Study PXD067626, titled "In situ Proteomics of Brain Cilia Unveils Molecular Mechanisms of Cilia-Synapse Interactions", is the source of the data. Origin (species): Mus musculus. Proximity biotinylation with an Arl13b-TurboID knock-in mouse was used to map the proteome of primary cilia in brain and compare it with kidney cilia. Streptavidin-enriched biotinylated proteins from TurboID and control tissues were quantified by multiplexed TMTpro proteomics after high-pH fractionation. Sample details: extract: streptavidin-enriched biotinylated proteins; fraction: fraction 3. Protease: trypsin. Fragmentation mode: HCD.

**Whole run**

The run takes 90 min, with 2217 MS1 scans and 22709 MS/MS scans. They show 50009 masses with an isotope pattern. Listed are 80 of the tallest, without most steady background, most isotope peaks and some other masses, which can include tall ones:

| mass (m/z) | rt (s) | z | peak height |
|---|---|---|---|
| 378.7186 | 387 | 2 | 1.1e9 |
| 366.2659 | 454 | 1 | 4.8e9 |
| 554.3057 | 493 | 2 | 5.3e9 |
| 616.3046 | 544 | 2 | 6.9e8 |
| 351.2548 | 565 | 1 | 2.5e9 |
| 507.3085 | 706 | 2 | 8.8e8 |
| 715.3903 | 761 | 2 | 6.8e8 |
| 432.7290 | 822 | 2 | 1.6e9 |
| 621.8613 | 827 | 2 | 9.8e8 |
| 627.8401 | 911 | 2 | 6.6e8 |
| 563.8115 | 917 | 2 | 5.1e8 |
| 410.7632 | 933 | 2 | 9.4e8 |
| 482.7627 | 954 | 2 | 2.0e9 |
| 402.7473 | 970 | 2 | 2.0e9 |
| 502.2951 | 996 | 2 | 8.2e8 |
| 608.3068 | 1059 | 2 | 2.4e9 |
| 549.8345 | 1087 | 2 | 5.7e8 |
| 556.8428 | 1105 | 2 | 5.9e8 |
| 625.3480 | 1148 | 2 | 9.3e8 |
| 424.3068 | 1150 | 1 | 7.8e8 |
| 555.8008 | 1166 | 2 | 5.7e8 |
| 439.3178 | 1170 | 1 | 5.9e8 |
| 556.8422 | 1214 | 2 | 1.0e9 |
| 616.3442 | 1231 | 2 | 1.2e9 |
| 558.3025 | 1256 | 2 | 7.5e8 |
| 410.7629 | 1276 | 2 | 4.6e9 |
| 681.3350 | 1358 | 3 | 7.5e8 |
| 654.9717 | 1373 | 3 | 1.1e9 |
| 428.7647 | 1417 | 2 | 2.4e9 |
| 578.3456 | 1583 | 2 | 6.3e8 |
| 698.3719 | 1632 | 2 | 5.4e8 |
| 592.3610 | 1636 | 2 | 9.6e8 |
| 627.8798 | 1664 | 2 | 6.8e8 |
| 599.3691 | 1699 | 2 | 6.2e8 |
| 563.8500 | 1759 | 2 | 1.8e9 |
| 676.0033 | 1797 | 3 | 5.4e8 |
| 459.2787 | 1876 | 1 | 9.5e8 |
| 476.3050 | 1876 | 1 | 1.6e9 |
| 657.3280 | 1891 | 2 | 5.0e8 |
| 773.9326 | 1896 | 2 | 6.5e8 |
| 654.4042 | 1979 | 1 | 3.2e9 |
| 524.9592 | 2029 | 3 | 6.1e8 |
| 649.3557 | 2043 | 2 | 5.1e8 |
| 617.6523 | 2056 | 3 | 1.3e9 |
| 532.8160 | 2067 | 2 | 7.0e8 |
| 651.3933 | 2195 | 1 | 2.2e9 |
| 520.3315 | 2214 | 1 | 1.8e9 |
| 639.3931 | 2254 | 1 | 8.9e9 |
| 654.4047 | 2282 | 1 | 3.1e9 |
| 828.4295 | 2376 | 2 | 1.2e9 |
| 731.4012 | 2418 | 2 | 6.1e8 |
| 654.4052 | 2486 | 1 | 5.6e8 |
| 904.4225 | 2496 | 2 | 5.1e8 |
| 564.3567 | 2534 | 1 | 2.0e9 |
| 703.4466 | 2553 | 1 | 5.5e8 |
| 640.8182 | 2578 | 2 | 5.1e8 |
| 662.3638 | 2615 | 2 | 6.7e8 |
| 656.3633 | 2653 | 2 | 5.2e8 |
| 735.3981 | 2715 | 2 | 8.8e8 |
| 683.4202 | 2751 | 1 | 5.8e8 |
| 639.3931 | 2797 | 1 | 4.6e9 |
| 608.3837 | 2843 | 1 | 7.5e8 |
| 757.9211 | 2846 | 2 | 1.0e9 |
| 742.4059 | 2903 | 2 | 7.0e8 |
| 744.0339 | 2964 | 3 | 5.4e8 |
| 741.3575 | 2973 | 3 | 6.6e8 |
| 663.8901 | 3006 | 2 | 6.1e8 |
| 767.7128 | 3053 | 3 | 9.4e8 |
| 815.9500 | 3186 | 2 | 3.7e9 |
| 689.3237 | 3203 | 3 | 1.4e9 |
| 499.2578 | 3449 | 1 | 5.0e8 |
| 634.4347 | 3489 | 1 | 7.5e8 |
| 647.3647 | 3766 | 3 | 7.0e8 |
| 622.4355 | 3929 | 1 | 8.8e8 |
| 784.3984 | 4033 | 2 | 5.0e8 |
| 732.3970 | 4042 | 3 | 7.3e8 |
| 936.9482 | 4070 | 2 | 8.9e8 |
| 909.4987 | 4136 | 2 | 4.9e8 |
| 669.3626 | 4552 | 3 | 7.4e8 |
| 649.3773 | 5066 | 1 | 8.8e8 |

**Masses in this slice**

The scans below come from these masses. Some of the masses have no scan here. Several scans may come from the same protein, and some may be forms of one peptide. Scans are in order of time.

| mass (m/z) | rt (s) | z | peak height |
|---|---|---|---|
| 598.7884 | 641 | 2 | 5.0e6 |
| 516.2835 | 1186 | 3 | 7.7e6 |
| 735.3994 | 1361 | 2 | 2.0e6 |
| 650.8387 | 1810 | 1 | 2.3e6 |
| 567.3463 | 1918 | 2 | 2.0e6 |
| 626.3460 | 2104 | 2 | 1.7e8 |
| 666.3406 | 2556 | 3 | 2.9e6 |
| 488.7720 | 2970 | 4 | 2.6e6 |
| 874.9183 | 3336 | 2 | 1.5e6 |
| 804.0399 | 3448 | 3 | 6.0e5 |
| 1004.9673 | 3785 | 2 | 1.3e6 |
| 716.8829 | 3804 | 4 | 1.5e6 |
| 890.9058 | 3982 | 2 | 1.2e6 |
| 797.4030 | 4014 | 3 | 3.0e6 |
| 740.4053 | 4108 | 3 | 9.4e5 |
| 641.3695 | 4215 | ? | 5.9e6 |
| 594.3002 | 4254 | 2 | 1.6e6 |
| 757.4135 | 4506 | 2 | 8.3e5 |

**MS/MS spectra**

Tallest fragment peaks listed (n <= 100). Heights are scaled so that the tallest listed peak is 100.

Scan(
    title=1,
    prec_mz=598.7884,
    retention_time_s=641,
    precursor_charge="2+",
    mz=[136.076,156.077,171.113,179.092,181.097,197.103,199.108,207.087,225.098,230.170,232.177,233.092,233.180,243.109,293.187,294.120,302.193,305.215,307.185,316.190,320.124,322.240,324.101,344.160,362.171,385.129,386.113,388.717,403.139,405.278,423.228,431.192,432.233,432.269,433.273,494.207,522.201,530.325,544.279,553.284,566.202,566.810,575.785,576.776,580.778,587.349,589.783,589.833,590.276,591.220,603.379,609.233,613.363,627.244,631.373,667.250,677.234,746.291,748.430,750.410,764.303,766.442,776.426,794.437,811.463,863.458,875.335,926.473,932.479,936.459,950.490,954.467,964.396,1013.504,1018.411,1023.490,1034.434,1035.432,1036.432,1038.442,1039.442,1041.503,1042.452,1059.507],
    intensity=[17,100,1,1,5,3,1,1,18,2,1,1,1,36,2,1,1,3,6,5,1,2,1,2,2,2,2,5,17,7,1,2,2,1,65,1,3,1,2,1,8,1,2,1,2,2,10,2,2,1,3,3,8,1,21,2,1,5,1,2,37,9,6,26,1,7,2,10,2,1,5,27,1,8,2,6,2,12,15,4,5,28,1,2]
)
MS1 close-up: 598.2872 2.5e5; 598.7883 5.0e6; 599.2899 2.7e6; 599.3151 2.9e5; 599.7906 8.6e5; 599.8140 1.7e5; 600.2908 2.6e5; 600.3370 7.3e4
Assigned peaks: y1 156.077, b1 433.273, y6 764.303, y2 243.109, b6 1041.503, b5 954.467, b4 794.437, b3 631.373, y2-18 225.098, y3 403.139, imm. Y 136.076, p-18^2+ 589.783, a5 926.473, a4 766.442, y4 566.202, a6 1013.504, b3-18 613.363, a1 405.278, b6-18 1023.490, b4-18 776.426, internal-PT-18 181.097, y6-18 746.291, cleaved tag 305.215, internal-PTYC(cam) 522.201, a3 603.379, internal-PTYC(cam)S 609.233, y3-18 385.129, p-17^2+ 590.276, y5 667.250, internal-PTY-18 344.160, internal-PTY 362.171, internal-PT-28 171.113, b2 530.325, internal-YC(cam) 324.101, internal-PT 199.108, b5-18 936.459
Interpretation: (tmtpro)-QPTYC(cam)SH (0.99)
From: Protein kinase C epsilon type (Prkce, P16054) (or a close relative)

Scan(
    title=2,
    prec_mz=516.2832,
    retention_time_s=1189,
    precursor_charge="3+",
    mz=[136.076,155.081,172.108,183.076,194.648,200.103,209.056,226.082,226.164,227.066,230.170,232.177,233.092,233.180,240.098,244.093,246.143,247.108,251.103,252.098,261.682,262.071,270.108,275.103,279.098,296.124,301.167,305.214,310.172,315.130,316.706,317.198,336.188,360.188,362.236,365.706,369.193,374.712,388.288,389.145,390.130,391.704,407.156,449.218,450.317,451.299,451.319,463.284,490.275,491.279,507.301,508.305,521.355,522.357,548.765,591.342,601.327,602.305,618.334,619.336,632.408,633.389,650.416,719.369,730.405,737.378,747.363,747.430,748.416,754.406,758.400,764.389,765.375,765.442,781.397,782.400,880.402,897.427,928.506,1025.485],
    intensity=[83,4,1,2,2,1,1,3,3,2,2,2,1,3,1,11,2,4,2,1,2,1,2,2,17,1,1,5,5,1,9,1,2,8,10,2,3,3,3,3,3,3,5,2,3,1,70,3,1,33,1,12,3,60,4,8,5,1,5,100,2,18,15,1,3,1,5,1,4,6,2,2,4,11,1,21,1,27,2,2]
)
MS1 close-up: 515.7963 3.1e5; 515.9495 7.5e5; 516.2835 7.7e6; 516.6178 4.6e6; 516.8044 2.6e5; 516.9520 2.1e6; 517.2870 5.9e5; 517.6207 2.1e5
Assigned peaks: b3 619.336, imm. Y 136.076, y1 451.319, y2 522.357, b2 491.279, b5 897.427, b4 782.400, y3-17 633.389, internal-YD 279.098, y3 650.416, y4 765.442, internal-DQ 244.093, b1 362.236, a3 591.342, a4 754.406, b3-18 601.327, internal-QYD 407.156, y5^3+ 310.172, cleaved tag 305.214, b4-17 765.375, y4-17 748.416, y1^2+ 226.164, y4-17^2+ 374.712, a2 463.284, internal-YD-28 251.103, b6 1025.485, y3-18 632.408, y2^2+ 261.682, b4-18 764.389, y5 928.506, y4-18 747.430, b5-17 880.402, y3-17^2+ 317.198, internal-QA-28 172.108, internal-QA 200.103, b3-17 602.305, internal-DQA 315.130
Interpretation: (tmtpro)-GEQYDQAK(tmtpro) (0.99)
From: CCR4-NOT transcription complex subunit 1 (Cnot1, Q6ZQ08)

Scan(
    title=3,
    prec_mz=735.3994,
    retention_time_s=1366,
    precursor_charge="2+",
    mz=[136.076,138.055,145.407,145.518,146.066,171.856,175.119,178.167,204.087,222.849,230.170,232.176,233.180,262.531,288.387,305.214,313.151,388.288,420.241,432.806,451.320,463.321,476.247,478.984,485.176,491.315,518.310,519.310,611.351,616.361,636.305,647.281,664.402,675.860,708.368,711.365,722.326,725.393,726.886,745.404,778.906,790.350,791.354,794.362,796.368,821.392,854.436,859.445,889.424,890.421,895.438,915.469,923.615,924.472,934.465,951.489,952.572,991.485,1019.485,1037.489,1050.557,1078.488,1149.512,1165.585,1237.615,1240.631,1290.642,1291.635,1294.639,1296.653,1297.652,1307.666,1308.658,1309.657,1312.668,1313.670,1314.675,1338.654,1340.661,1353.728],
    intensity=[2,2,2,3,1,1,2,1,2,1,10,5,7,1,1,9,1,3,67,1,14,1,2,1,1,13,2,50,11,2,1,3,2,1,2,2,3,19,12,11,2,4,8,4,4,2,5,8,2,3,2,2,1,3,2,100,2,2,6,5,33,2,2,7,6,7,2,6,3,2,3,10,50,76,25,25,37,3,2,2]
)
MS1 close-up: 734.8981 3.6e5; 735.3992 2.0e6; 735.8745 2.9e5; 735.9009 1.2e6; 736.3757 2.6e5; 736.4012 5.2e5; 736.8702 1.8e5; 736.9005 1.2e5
Assigned peaks: y5 951.489, b1 420.241, b2 519.310, y6 1050.557, y3 725.393, y1 451.320, a2 491.315, p-17^2+ 726.886, y2 611.351, b4 745.404, cleaved tag 305.214, b5 859.445, b6 1019.485, y4 854.436, y5^2+ 476.247, y5-17 934.465, a6 991.485, b3 616.361, y3-17 708.368
Interpretation: (tmtpro)-DVPENC(cam)K(tmtpro) (0.99)
From: Ubiquitin carboxyl-terminal hydrolase 24 (Usp24, B1AY13)

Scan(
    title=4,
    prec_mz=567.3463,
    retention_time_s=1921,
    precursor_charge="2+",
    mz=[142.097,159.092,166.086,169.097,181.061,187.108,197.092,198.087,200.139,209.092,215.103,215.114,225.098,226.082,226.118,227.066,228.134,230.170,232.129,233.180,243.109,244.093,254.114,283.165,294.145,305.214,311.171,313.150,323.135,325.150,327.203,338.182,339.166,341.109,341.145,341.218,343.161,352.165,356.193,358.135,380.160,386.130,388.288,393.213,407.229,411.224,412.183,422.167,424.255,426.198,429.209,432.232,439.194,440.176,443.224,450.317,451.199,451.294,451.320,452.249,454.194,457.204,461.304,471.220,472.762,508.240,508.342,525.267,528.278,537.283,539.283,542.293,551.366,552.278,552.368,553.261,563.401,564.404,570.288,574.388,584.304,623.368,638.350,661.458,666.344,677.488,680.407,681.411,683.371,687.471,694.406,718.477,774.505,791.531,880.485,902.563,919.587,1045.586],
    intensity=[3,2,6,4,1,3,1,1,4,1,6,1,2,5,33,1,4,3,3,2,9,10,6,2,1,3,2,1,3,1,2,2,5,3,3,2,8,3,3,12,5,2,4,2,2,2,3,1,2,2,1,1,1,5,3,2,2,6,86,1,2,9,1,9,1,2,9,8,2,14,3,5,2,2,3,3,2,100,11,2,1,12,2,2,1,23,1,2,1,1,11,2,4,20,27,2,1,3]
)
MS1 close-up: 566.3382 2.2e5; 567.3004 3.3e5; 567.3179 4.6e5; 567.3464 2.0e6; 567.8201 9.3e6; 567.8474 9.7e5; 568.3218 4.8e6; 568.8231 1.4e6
Assigned peaks: y2 564.404, y1 451.320, y3 677.488, y4 791.531, internal-DQN 358.135, b5 570.288, internal-DQ 244.093, b4 457.204, internal-DQNL 471.220, internal-QN 243.109, b3 343.161, b2 215.103, b4-17 440.176, a5 542.293, y4-17 774.505, internal-NL 228.134, internal-NL-28 200.139, b5-17 553.261, a2 187.108, internal-QNL 356.193, cleaved tag 305.214, y5-17 902.563, internal-NLL 341.218, b5-18 552.278, a4 429.209, internal-QN-28 215.114, b6-17 666.344, b4-18 439.194, b2-18 197.092, b6 683.371, b3-18 325.150, y5 919.587
Interpretation: VDQNLLK(tmtpro) (0.95)
From: Thimet oligopeptidase (Thop1, Q8C1A5)

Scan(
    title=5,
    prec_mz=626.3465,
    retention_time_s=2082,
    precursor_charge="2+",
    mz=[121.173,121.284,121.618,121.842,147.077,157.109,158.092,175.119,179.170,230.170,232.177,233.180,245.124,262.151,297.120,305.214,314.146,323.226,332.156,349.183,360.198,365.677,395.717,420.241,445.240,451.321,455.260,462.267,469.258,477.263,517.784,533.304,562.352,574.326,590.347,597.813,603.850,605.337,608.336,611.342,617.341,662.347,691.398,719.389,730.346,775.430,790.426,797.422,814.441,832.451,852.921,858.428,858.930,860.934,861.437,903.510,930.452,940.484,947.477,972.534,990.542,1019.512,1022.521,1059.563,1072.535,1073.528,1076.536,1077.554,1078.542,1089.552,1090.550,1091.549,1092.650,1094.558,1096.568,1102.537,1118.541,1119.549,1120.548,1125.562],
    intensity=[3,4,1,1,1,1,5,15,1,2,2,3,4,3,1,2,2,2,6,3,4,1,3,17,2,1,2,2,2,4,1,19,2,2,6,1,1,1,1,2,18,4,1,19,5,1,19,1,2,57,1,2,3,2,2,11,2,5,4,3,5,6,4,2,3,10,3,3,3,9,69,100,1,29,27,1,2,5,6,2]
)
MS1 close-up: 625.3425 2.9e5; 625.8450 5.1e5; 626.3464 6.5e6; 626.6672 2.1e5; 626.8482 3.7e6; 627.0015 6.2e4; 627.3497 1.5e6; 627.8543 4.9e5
Assigned peaks: y8 832.451, b5 790.426, b4 719.389, y5 533.304, p-18^2+ 617.341, b1 420.241, y1 175.119, b6 903.510, b3 590.347, y3-17 332.156, y1-17 158.092, b7 990.542, y2-17 245.124, b2 477.263, y6 662.347, y2 262.151, y3 349.183, b7-18 972.534, b8-18 1059.563, y8-18 814.441, cleaved tag 305.214, y4 462.267, a3 562.352, y4-17 445.240, a4 691.398, y7 775.430, y1-18 157.109
Interpretation: (tmtpro)-DGIEALSSR (0.99)
From: Ubiquitin carboxyl-terminal hydrolase 24 (Usp24, B1AY13)

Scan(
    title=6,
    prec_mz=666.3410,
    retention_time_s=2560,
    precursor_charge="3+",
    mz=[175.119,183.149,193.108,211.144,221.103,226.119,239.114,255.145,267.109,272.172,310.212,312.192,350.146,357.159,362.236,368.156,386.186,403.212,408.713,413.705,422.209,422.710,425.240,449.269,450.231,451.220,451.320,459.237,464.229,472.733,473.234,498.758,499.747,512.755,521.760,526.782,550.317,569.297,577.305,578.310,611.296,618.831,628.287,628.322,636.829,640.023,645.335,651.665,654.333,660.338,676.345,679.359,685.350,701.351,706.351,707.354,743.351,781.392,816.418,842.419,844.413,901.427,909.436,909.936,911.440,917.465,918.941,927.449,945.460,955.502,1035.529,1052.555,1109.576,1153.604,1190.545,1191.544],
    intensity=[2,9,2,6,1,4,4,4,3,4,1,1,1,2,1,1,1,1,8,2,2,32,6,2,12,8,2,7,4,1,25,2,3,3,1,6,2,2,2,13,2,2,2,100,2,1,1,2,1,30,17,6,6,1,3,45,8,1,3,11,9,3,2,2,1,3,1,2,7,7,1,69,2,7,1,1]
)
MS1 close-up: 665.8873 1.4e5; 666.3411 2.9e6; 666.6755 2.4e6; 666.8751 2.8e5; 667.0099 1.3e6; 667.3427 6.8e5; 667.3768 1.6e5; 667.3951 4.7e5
Assigned peaks: y5 628.322, y9 1052.555, b4 707.354, b5^2+ 422.710, p-18^3+ 660.338, b6^2+ 473.234, b10-18^2+ 676.345, b3 578.310, y7 842.419, b5 844.413, internal-PL-28 183.149, y6 743.351, b6 945.460, y10 1153.604, y8 955.502, internal-PL 211.144, b10^2+ 685.350, a4 679.359, y9^2+ 526.782, internal-PLVD 425.240, b6-18^2+ 464.229, y2 272.172, y2-17 255.145, internal-HT 239.114, internal-PQ 226.119, a5 816.418, b7-18^2+ 512.755, a6 917.465, internal-EH 267.109, y5-17 611.296, b8-18^2+ 569.297, y11-18^2+ 636.829, internal-PQM 357.159, y1 175.119, y10^2+ 577.305, b2 449.269, b6-18 927.449, a3 550.317, b5-18^2+ 413.705, b9-18^2+ 618.831, y3-17 386.186, b7^2+ 521.760, internal-HT-18 221.103, y9-17 1035.529, internal-PLV 310.212, y3 403.212, y12-18^2+ 701.351, internal-EHT 368.156, internal-TPL 312.192, internal-EHT-18 350.146, b1 362.236
Interpretation: (tmtpro)-GSEEHTPLVDPQMPR (0.99)
From: Tubby-related protein 3 (Tulp3, O88413)

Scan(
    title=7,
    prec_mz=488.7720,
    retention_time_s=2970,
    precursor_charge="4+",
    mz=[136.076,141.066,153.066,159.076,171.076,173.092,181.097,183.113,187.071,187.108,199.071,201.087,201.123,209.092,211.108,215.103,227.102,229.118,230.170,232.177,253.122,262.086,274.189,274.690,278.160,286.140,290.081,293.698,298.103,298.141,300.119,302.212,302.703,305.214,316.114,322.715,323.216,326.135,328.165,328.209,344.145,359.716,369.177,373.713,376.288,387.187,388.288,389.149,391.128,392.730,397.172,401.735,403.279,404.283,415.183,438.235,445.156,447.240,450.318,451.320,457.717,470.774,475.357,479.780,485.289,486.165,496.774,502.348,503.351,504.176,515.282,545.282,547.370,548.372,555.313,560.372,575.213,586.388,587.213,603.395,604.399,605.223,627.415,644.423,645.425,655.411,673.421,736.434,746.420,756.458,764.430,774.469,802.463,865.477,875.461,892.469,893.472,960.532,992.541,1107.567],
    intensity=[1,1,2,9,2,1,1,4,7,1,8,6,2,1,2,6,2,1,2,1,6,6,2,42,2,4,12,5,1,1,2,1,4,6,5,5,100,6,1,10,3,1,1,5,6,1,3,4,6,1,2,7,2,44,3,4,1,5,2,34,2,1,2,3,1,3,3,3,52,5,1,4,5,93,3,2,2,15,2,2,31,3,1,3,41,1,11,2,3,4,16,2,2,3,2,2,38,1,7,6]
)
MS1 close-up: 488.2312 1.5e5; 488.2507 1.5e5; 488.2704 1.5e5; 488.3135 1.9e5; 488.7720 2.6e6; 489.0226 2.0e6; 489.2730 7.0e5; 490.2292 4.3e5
Assigned peaks: y3^2+ 323.216, y2 548.372, b2 503.351, b1 404.283, y2^2+ 274.690, y3 645.425, b5 893.472, y1 451.320, b3 604.399, b4 764.430, b3-18 586.388, internal-C(cam)E 290.081, internal-DA-28 159.076, internal-DA 187.071, b6 992.541, cleaved tag 305.214, internal-TC(cam) 262.086, a1 376.288, internal-EVD-18 326.135, internal-AE 201.087, internal-VD 215.103, b7 1107.567, internal-TC(cam)E 391.128, internal-DAE 316.114, internal-C(cam)EVD 504.176, internal-VT-18 183.113, internal-VDA 286.140, y4-18 756.458, internal-C(cam)EV 389.149, internal-EVDA 415.183, internal-EVD 344.145, a5 865.477, b4-18 746.420, internal-VT 201.123, a2 475.357, internal-EV-18 211.108, internal-EP 227.102, b5-18 875.461, a4 736.434, y4 774.469, internal-EP-18 209.092, y6 960.532, y3-18 627.415, internal-AE-28 173.092, internal-AEP 298.141, internal-VD-28 187.108, internal-EV 229.118, internal-DAE-18 298.103
Interpretation: (tmtpro)-VVTC(cam)EVDAEPPK(tmtpro) (0.99)
From: Catechol O-methyltransferase domain-containing protein 1 (Comtd1, Q8BIG7)

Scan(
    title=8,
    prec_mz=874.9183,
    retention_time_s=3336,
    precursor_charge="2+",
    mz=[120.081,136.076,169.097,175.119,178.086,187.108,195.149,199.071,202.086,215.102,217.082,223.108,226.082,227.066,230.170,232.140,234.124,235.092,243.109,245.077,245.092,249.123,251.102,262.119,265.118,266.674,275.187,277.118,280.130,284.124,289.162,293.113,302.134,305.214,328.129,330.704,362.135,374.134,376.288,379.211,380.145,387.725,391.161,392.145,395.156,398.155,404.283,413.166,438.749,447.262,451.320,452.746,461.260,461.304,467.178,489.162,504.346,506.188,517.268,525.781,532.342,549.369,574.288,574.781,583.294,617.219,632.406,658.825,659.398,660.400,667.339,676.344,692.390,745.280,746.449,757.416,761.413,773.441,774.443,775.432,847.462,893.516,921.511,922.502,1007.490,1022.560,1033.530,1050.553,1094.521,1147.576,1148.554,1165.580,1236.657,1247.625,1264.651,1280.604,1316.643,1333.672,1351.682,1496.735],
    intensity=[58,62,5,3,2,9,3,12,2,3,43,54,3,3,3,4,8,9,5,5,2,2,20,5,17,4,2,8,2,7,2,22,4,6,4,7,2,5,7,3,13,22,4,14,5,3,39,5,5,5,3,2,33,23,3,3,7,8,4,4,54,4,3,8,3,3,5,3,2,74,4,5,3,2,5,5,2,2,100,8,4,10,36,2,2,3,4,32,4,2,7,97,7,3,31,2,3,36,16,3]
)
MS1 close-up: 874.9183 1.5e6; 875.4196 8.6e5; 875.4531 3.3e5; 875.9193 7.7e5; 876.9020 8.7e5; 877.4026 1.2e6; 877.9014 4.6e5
Assigned peaks: b5 774.443, b8 1165.580, b4 660.400, imm. Y 136.076, imm. F 120.081, b3 532.342, internal-SY-28 223.108, y2-18 217.082, b1 404.283, b6 921.511, b10-18 1333.672, b7 1050.553, b9 1264.651, b2 461.304, internal-YE 293.113, internal-SY 251.102, internal-YE-28 265.118, b10 1351.682, internal-FED 392.145, y3-18 380.145, a6 893.516, internal-VS 187.108, y2 235.092, internal-FE 277.118, internal-NF-28 234.124, internal-NFED 506.188, a9 1236.657, internal-DVS-18 284.124, a1 376.288, a3 504.346, b8-17 1148.554, cleaved tag 305.214, b5-17 757.416, internal-VS-18 169.097, internal-NF 262.119, internal-FED-18 374.134, internal-QN 243.109, a4 632.406, internal-ED 245.077, a5 746.449, internal-NFE 391.161, internal-DVS 302.134, b7-17 1033.530, a7 1022.560, internal-ED-18 227.066, y3 398.155, internal-DV 215.102, y4-18 467.178, b11-18 1496.735, b9-17 1247.625, internal-FE-28 249.123, b8-18 1147.576
Interpretation: (tmtpro)-VGAQNFEDVSYES (0.99)
From: Thimet oligopeptidase (Thop1, Q8C1A5)

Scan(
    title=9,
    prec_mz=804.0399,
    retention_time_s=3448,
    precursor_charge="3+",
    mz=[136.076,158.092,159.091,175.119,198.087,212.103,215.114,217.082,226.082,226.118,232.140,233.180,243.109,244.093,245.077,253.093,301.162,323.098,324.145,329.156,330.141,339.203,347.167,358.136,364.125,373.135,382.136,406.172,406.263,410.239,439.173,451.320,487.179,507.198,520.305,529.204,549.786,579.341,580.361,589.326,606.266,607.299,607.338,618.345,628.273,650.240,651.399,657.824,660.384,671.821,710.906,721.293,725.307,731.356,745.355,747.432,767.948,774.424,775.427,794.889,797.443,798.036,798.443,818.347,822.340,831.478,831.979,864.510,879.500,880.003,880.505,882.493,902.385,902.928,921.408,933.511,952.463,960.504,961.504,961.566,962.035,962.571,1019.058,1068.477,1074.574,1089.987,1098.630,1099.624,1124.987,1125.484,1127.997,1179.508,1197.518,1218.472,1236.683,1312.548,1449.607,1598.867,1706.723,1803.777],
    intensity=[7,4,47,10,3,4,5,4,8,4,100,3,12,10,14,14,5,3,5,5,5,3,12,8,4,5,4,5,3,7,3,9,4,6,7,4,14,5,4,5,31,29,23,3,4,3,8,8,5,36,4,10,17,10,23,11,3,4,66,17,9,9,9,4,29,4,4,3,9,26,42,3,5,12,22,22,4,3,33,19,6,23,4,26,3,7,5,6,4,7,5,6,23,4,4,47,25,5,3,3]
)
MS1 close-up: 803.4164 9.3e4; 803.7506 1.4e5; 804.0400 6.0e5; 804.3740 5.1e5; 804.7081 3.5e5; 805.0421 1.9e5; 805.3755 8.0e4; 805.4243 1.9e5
Assigned peaks: y2 232.140, b5 775.427, imm. W 159.091, y11 1312.548, b9^2+ 671.821, b6 961.504, y5 606.266, b8^2+ 607.299, y7 822.340, y9 1068.477, y12 1449.607, y10 1197.518, b10^2+ 745.355, b3 607.338, y8 921.408, a6 933.511, y12^2+ 725.307, b11^2+ 794.889, b7^2+ 549.786, internal-HD 253.093, internal-DE 245.077, y3 347.167, b13^2+ 902.928, a5 747.432, y6 721.293, y1 175.119, p-18^3+ 798.036, b16^2+ 1089.987, b2 520.305, y10-18 1179.508, y4 507.198, b3-18 589.326, y3-18 329.156, y15^2+ 902.385, y2-17 215.114, internal-WH 324.145, a3 579.341, y3-17 330.141, internal-HDEF 529.204, internal-TD 217.082, y13^2+ 818.347, internal-HDE-18 364.125, y1-17 158.092, internal-HDE 382.136, b14^2+ 952.463, y14 1706.723, y15 1803.777, b1 406.263, internal-WHD 439.173
Interpretation: (tmtpro)-TNSPAWHDEFVTDVC(cam)N(deam)GR (0.99)
From: Protein kinase C epsilon type (Prkce, P16054)

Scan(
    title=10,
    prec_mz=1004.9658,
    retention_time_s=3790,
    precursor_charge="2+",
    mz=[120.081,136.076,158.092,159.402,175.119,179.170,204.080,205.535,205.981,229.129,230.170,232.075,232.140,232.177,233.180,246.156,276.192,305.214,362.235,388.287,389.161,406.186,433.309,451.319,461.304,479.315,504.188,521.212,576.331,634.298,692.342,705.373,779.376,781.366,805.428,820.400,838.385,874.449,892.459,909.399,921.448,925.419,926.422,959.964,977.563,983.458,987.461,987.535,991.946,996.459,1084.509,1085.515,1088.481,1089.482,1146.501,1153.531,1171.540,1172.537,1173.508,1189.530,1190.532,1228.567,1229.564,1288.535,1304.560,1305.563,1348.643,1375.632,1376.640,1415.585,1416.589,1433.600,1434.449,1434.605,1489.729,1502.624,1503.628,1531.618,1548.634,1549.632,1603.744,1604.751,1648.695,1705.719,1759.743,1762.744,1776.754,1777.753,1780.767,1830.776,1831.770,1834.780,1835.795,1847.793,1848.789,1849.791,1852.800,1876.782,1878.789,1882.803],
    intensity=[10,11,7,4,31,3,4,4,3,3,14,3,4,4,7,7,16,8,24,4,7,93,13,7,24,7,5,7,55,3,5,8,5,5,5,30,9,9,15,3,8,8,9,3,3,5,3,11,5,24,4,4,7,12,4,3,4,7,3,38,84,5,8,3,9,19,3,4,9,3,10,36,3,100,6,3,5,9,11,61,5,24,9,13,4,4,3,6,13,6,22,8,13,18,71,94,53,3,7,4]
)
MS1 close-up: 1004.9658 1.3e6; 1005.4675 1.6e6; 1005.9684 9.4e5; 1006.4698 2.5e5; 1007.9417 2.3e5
Assigned peaks: y3 406.186, b3 576.331, y10 1189.530, y12 1433.600, y1 175.119, b5 820.400, p-17^2+ 996.459, b2 461.304, b1 362.235, a2 433.309, y13 1548.634, imm. Y 136.076, imm. F 120.081, y11 1304.560, y8 13C 926.422, y7 838.385, cleaved tag 305.214, y8 925.419, b4 705.373, b6 921.448, y3-17 389.161, y4 521.212, y1-17 158.092, y2 246.156, y9 1088.481, y4-17 504.188, b9 1228.567, y6 781.366, b12 1603.744, b8 1171.540, b7 13C 1085.515, b7 1084.509, b10 1375.632, y5 634.298, y2-17 229.129, b8-18 1153.531, y12-18 1415.585
Interpretation: (tmtpro)-GVN(deam)EDTYSGFLDC(cam)AR (0.99)
From: Mitochondrial glutamate carrier 1 (Slc25a22, Q9D6M3)

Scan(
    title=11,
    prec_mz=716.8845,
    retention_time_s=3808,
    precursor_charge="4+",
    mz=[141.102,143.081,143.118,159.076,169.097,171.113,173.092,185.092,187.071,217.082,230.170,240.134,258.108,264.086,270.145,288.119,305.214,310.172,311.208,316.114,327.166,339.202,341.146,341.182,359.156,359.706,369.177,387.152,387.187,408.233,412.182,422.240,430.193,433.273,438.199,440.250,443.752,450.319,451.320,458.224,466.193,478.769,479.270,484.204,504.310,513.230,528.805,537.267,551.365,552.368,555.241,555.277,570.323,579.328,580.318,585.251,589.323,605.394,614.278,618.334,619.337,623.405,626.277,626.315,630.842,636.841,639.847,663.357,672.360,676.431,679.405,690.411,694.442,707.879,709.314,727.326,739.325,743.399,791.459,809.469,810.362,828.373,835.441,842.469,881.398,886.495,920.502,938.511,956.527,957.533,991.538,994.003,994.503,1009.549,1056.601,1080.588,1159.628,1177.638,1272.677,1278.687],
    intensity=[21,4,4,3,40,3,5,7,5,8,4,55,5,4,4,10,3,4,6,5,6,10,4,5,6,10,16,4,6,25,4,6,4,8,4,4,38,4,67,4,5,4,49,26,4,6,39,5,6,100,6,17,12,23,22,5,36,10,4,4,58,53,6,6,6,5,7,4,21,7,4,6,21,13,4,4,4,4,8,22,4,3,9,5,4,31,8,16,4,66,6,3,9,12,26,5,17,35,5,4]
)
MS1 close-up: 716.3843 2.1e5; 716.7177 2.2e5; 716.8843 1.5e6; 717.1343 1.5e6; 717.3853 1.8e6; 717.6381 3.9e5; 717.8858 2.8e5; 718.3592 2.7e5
Assigned peaks: y2 552.368, y1 451.320, b7 957.533, b3 619.337, internal-PAA 240.134, y3 623.405, internal-PA 169.097, y9^2+ 589.323, y9 1177.638, b6 886.495, b8 1056.601, internal-PAAED 484.204, y9-18^2+ 580.318, y5 809.469, y4 694.442, internal-PA-28 141.102, y9-18 1159.628, internal-PAAVTD 555.277, internal-PAAE 369.177, y6 938.511, y7 1009.549, internal-TDA 288.119, y3-18 605.394, internal-VPAA 339.202, y5-18 791.459, y6-18 920.502, b1 433.273, internal-TD 217.082, y10^2+ 639.847, y4-18 676.431, internal-PAAEDA 555.241, y10-18^2+ 630.842, internal-TDAA 359.156, internal-AVTD 387.187, y7-18 991.538, internal-TPAA 341.182, internal-DAA 258.108, internal-AT 173.092, y8 1080.588, internal-AED 316.114, internal-AD 187.071, b10 1272.677, internal-TPA 270.145, internal-AA 143.081, y10 1278.687, internal-AV-28 143.118, internal-AAED 387.152, b2 504.310, internal-PAAVT 440.250, internal-AV 171.113, internal-AD-28 159.076, cleaved tag 305.214
Interpretation: (tmtpro)-QADVPAAVTDAAATTPAAEDAATK(tmtpro) (0.99)
From: Neuromodulin (Gap43, P06837)

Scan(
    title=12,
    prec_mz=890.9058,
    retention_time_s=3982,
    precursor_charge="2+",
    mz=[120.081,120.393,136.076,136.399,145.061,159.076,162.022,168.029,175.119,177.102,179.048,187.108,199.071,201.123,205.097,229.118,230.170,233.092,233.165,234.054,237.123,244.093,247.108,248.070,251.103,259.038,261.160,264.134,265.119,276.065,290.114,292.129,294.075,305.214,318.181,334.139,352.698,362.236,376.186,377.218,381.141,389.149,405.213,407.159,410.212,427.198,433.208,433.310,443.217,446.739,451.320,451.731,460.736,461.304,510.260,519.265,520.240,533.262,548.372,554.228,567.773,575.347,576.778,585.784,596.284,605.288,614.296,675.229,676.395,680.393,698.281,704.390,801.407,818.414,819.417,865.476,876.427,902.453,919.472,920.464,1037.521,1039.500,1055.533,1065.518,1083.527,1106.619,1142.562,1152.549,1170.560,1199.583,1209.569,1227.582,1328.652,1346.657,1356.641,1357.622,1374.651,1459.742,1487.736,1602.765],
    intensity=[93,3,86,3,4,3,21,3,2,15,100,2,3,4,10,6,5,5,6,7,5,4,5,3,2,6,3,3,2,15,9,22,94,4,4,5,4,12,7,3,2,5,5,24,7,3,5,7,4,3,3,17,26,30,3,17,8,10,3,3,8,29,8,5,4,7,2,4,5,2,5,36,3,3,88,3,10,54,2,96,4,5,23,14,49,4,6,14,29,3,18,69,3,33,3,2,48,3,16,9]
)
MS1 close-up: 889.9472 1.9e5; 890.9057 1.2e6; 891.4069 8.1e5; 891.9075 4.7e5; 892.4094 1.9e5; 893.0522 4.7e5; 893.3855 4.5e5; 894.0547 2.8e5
Assigned peaks: y1 179.048, b6 920.464, y2 294.075, imm. F 120.081, b5 819.417, imm. Y 136.076, b9 1227.582, b6-18 902.453, b7 1083.527, b10 1374.651, b4 704.390, a10 1346.657, b2 461.304, b8 1170.560, b3 575.347, y3 407.159, a7 1055.533, internal-SGF 292.129, b9-18 1209.569, b11 1487.736, internal-GF-28 177.102, y2-18 276.065, b7-18 1065.518, b8-18 1152.549, b1 362.236, internal-GF 205.097, b12 1602.765, a2 433.310, internal-FLD 376.186, internal-FL-28 233.165, internal-LD 229.118, a8 1142.562, y3-18 389.149, a4 676.395, internal-GFLD 433.208, internal-SGFL 405.213, y6 698.281, internal-TY-28 237.123, internal-TY-18 247.108, internal-YS-18 233.092, internal-LD-28 201.123, internal-GFL 318.181, internal-NE 244.093, cleaved tag 305.214, internal-SG 145.061, b10-18 1356.641, internal-FL 261.160, a11 1459.742, b5-18 801.407, y4 554.228, a9 1199.583, internal-TY 265.119, internal-YS 251.103, b10-17 1357.622
Interpretation: (tmtpro)-GVNEDTYSGFLDC(cam) (0.99)
From: Mitochondrial glutamate carrier 1 (Slc25a22, Q9D6M3)

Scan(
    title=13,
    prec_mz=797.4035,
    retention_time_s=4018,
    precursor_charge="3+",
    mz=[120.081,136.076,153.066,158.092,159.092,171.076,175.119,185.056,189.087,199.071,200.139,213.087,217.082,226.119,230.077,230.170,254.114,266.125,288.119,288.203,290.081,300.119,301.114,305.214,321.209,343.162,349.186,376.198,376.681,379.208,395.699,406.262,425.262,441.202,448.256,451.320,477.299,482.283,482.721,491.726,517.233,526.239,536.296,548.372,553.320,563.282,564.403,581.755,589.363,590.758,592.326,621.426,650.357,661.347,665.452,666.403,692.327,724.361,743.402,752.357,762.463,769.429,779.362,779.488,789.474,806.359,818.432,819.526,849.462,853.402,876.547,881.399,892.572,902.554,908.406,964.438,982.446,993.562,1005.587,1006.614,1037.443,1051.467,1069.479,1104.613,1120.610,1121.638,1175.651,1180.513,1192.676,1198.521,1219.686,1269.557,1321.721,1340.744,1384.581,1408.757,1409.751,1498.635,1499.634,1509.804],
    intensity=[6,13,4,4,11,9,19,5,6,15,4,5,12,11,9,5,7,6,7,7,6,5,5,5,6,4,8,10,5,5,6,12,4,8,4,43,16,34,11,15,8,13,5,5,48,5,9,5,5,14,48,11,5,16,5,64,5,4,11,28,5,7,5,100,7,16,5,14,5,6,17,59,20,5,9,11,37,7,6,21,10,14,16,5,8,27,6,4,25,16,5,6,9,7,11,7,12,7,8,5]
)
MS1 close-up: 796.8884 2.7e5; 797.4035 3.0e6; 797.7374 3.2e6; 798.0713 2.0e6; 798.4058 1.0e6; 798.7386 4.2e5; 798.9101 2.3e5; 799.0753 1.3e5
Assigned peaks: y7 779.488, y6 666.403, b5 881.399, b3 592.326, y5 553.320, b6 982.446, y4 482.283, b4 752.357, y10 1121.638, y11 1192.676, y9 1006.614, y8 892.572, y1 175.119, b2 477.299, b8 1198.521, b7 1069.479, internal-SE-18 199.071, b7-18 1051.467, internal-SE 217.082, y13 13C 1409.751, b1 406.262, b6-18 964.438, b10 1384.581, internal-DN 230.077, y12 1321.721, internal-TS-18 171.076, b11 13C 1499.634, y2 288.203, y13 1408.757, internal-SEA 288.119, b11 1498.635, b9 1269.557, a5 853.402, internal-C(cam)E 290.081, internal-AGH 266.125, y11-17 1175.651, internal-TS 189.087, internal-LAGH 379.208, y5-17 536.296, internal-ADN 301.114, y14 1509.804, cleaved tag 305.214, y10-17 1104.613, y7-17 762.463, b8-18 1180.513, y3 425.262, a4 724.361, y1-17 158.092, internal-DNI 343.162
Interpretation: (tmtpro)-TADC(cam)ETSEADNILLAGHLR (0.99)
From: Ubiquitin carboxyl-terminal hydrolase 24 (Usp24, B1AY13)

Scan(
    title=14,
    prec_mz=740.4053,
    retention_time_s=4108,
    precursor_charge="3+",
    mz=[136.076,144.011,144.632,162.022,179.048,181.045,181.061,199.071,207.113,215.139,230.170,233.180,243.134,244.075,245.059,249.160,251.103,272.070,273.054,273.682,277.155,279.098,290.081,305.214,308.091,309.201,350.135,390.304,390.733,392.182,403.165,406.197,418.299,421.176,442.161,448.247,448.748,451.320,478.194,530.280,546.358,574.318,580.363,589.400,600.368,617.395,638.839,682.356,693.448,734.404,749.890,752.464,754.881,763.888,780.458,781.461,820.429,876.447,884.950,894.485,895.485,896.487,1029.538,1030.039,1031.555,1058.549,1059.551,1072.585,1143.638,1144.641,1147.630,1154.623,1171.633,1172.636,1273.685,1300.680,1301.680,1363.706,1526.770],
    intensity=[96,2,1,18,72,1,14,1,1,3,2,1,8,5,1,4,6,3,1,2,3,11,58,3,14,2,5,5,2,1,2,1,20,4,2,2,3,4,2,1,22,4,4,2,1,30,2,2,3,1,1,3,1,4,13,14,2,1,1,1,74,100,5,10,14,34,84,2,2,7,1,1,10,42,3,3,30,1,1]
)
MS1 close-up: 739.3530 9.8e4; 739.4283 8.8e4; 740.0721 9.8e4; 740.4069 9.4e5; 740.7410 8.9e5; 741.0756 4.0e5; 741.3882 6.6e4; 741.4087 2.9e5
Assigned peaks: imm. Y 136.076, b7^2+ 574.318, y2 580.363, b10^2+ 763.888, y1 451.320, cleaved tag 305.214, y3 693.448, b9^2+ 682.356, b11^2+ 820.429, b8^2+ 638.839, y6 1072.585, p-18^3+ 734.404, b10-18^2+ 754.881, b12^2+ 884.950, b7 1147.630, b9 1363.706, b10 1526.770
Interpretation: (tmtpro)-SRLEELDESYIEK(tmtpro) (0.90)
From: Exportin-6 (Xpo6, Q924Z6)

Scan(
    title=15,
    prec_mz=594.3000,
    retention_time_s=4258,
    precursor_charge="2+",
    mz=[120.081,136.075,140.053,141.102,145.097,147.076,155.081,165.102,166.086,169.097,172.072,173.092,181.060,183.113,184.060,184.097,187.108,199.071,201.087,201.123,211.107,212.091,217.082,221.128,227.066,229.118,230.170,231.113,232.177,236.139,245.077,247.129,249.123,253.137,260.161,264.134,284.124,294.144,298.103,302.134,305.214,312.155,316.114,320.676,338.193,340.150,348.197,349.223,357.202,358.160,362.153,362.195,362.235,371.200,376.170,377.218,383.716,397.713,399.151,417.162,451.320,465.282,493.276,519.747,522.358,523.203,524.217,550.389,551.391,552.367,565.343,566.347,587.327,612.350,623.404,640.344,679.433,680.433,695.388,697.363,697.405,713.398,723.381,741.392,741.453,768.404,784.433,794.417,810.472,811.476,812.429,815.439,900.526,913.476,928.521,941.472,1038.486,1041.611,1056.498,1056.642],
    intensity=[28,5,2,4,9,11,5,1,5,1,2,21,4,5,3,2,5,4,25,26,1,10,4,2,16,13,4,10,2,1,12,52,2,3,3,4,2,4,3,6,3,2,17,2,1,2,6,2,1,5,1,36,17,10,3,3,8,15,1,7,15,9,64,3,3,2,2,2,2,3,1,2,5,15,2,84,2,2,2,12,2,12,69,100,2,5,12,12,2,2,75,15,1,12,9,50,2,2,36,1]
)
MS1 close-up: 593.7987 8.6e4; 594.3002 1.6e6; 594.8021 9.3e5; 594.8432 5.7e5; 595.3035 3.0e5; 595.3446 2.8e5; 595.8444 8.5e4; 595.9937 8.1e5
Assigned peaks: b4 741.392, b3 640.344, b5 812.429, b4-18 723.381, b2 493.276, y2 247.129, b6 941.472, b7 1056.498, imm. F 120.081, internal-AE 201.087, internal-TA 173.092, b1 362.235, internal-AED 316.114, internal-ED-18 227.066, a3 612.350, y2-18 229.118, b5-18 794.417, a4 713.398, a5 784.433, a6 913.476, internal-ED 245.077, internal-FT-18 231.113, internal-TA-28 145.097, a2 465.282, internal-TAED 417.162, internal-TAE 302.134, y3-18 358.160, internal-TA-18 155.081, internal-ED-28 217.082, internal-AED-18 298.103, y3 376.170, cleaved tag 305.214, b7-18 1038.486, internal-FT-28 221.128, internal-TAE-18 284.124, internal-FT 249.123
Interpretation: (tmtpro)-GMFTAEDL (0.99)
From: V-type proton ATPase subunit F (Atp6v1f, Q9D1K2)

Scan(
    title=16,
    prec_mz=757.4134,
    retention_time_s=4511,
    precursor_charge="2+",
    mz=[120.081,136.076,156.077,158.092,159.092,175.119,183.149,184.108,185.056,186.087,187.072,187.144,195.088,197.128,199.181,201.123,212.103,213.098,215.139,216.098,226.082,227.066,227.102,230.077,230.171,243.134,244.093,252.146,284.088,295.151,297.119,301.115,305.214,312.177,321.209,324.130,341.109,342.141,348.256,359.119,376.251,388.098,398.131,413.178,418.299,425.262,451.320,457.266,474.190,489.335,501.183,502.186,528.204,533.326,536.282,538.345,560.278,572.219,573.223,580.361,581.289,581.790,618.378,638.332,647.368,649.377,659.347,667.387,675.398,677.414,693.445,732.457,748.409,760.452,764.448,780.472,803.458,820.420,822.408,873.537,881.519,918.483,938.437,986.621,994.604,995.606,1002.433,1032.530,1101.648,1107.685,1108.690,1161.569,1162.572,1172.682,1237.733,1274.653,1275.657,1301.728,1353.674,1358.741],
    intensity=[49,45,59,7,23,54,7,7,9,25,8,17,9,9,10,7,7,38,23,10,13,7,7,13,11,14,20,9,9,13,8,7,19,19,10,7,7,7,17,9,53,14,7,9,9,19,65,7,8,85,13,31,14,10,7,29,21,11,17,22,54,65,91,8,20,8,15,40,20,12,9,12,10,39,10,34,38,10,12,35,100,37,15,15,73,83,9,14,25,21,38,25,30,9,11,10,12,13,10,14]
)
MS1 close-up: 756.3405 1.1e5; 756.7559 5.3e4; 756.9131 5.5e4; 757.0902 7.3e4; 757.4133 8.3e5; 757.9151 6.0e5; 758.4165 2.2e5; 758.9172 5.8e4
Assigned peaks: y1 156.077, b4 760.452, y2 213.098, b5 873.537, b7 1101.648, b3 647.368, cleaved tag 305.214, b6 986.621, y5 528.204, b10 1358.741, b9 1301.728, a4 732.457, b2 533.326, p-18^2+ 748.409, b1 418.299, y2-18 195.088, b8 1172.682, y4 413.178, y3-18 324.130, y3 342.141
Interpretation: (tmtpro)-LDNILLDAEGH (0.99)
From: Protein kinase C epsilon type (Prkce, P16054)

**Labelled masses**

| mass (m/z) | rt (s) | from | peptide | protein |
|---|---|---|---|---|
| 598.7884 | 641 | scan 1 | (tmtpro)-QPTYC(cam)SH | Prkce (or a close relative) |
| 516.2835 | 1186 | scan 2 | (tmtpro)-GEQYDQAK(tmtpro) | Cnot1 |
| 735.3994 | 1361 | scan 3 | (tmtpro)-DVPENC(cam)K(tmtpro) | Usp24 |
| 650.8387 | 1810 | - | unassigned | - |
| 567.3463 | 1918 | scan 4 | VDQNLLK(tmtpro) | Thop1 |
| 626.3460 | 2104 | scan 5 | (tmtpro)-DGIEALSSR | Usp24 |
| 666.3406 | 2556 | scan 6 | (tmtpro)-GSEEHTPLVDPQMPR | Tulp3 |
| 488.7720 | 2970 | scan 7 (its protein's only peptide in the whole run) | (tmtpro)-VVTC(cam)EVDAEPPK(tmtpro) | Comtd1 (rests on one peptide) |
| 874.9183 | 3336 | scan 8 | (tmtpro)-VGAQNFEDVSYES | Thop1 |
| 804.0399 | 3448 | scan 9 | (tmtpro)-TNSPAWHDEFVTDVC(cam)N(deam)GR | Prkce |
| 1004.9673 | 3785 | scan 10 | (tmtpro)-GVN(deam)EDTYSGFLDC(cam)AR | Slc25a22 |
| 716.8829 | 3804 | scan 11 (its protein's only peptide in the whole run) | (tmtpro)-QADVPAAVTDAAATTPAAEDAATK(tmtpro) | Gap43 (rests on one peptide) |
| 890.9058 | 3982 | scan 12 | (tmtpro)-GVNEDTYSGFLDC(cam) | Slc25a22 |
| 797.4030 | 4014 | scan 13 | (tmtpro)-TADC(cam)ETSEADNILLAGHLR | Usp24 |
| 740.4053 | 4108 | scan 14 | (tmtpro)-SRLEELDESYIEK(tmtpro) | Xpo6 |
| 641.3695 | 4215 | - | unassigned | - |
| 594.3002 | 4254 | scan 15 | (tmtpro)-GMFTAEDL | Atp6v1f |
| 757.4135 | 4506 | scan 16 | (tmtpro)-LDNILLDAEGH | Prkce |

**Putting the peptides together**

- Scans 1, 9 and 16: 3 peptides of Protein kinase C epsilon type (Prkce, P16054). These scans cover residues 60-77, 179-185 and 535-545 of its 737 residues. 1 of the peptides could also come from a close relative.
- Scans 3, 5 and 13: 3 peptides of Ubiquitin carboxyl-terminal hydrolase 24 (Usp24, B1AY13). These scans cover residues 1260-1268, 1550-1568 and 2270-2276 of its 2617 residues.
- Scans 4 and 8: 2 peptides of Thimet oligopeptidase (Thop1, Q8C1A5). These scans cover residues 51-63 and 351-357 of its 687 residues.
- Scans 10 and 12: 2 peptides of Mitochondrial glutamate carrier 1 (Slc25a22, Q9D6M3). These scans cover residues 259-273 of its 323 residues.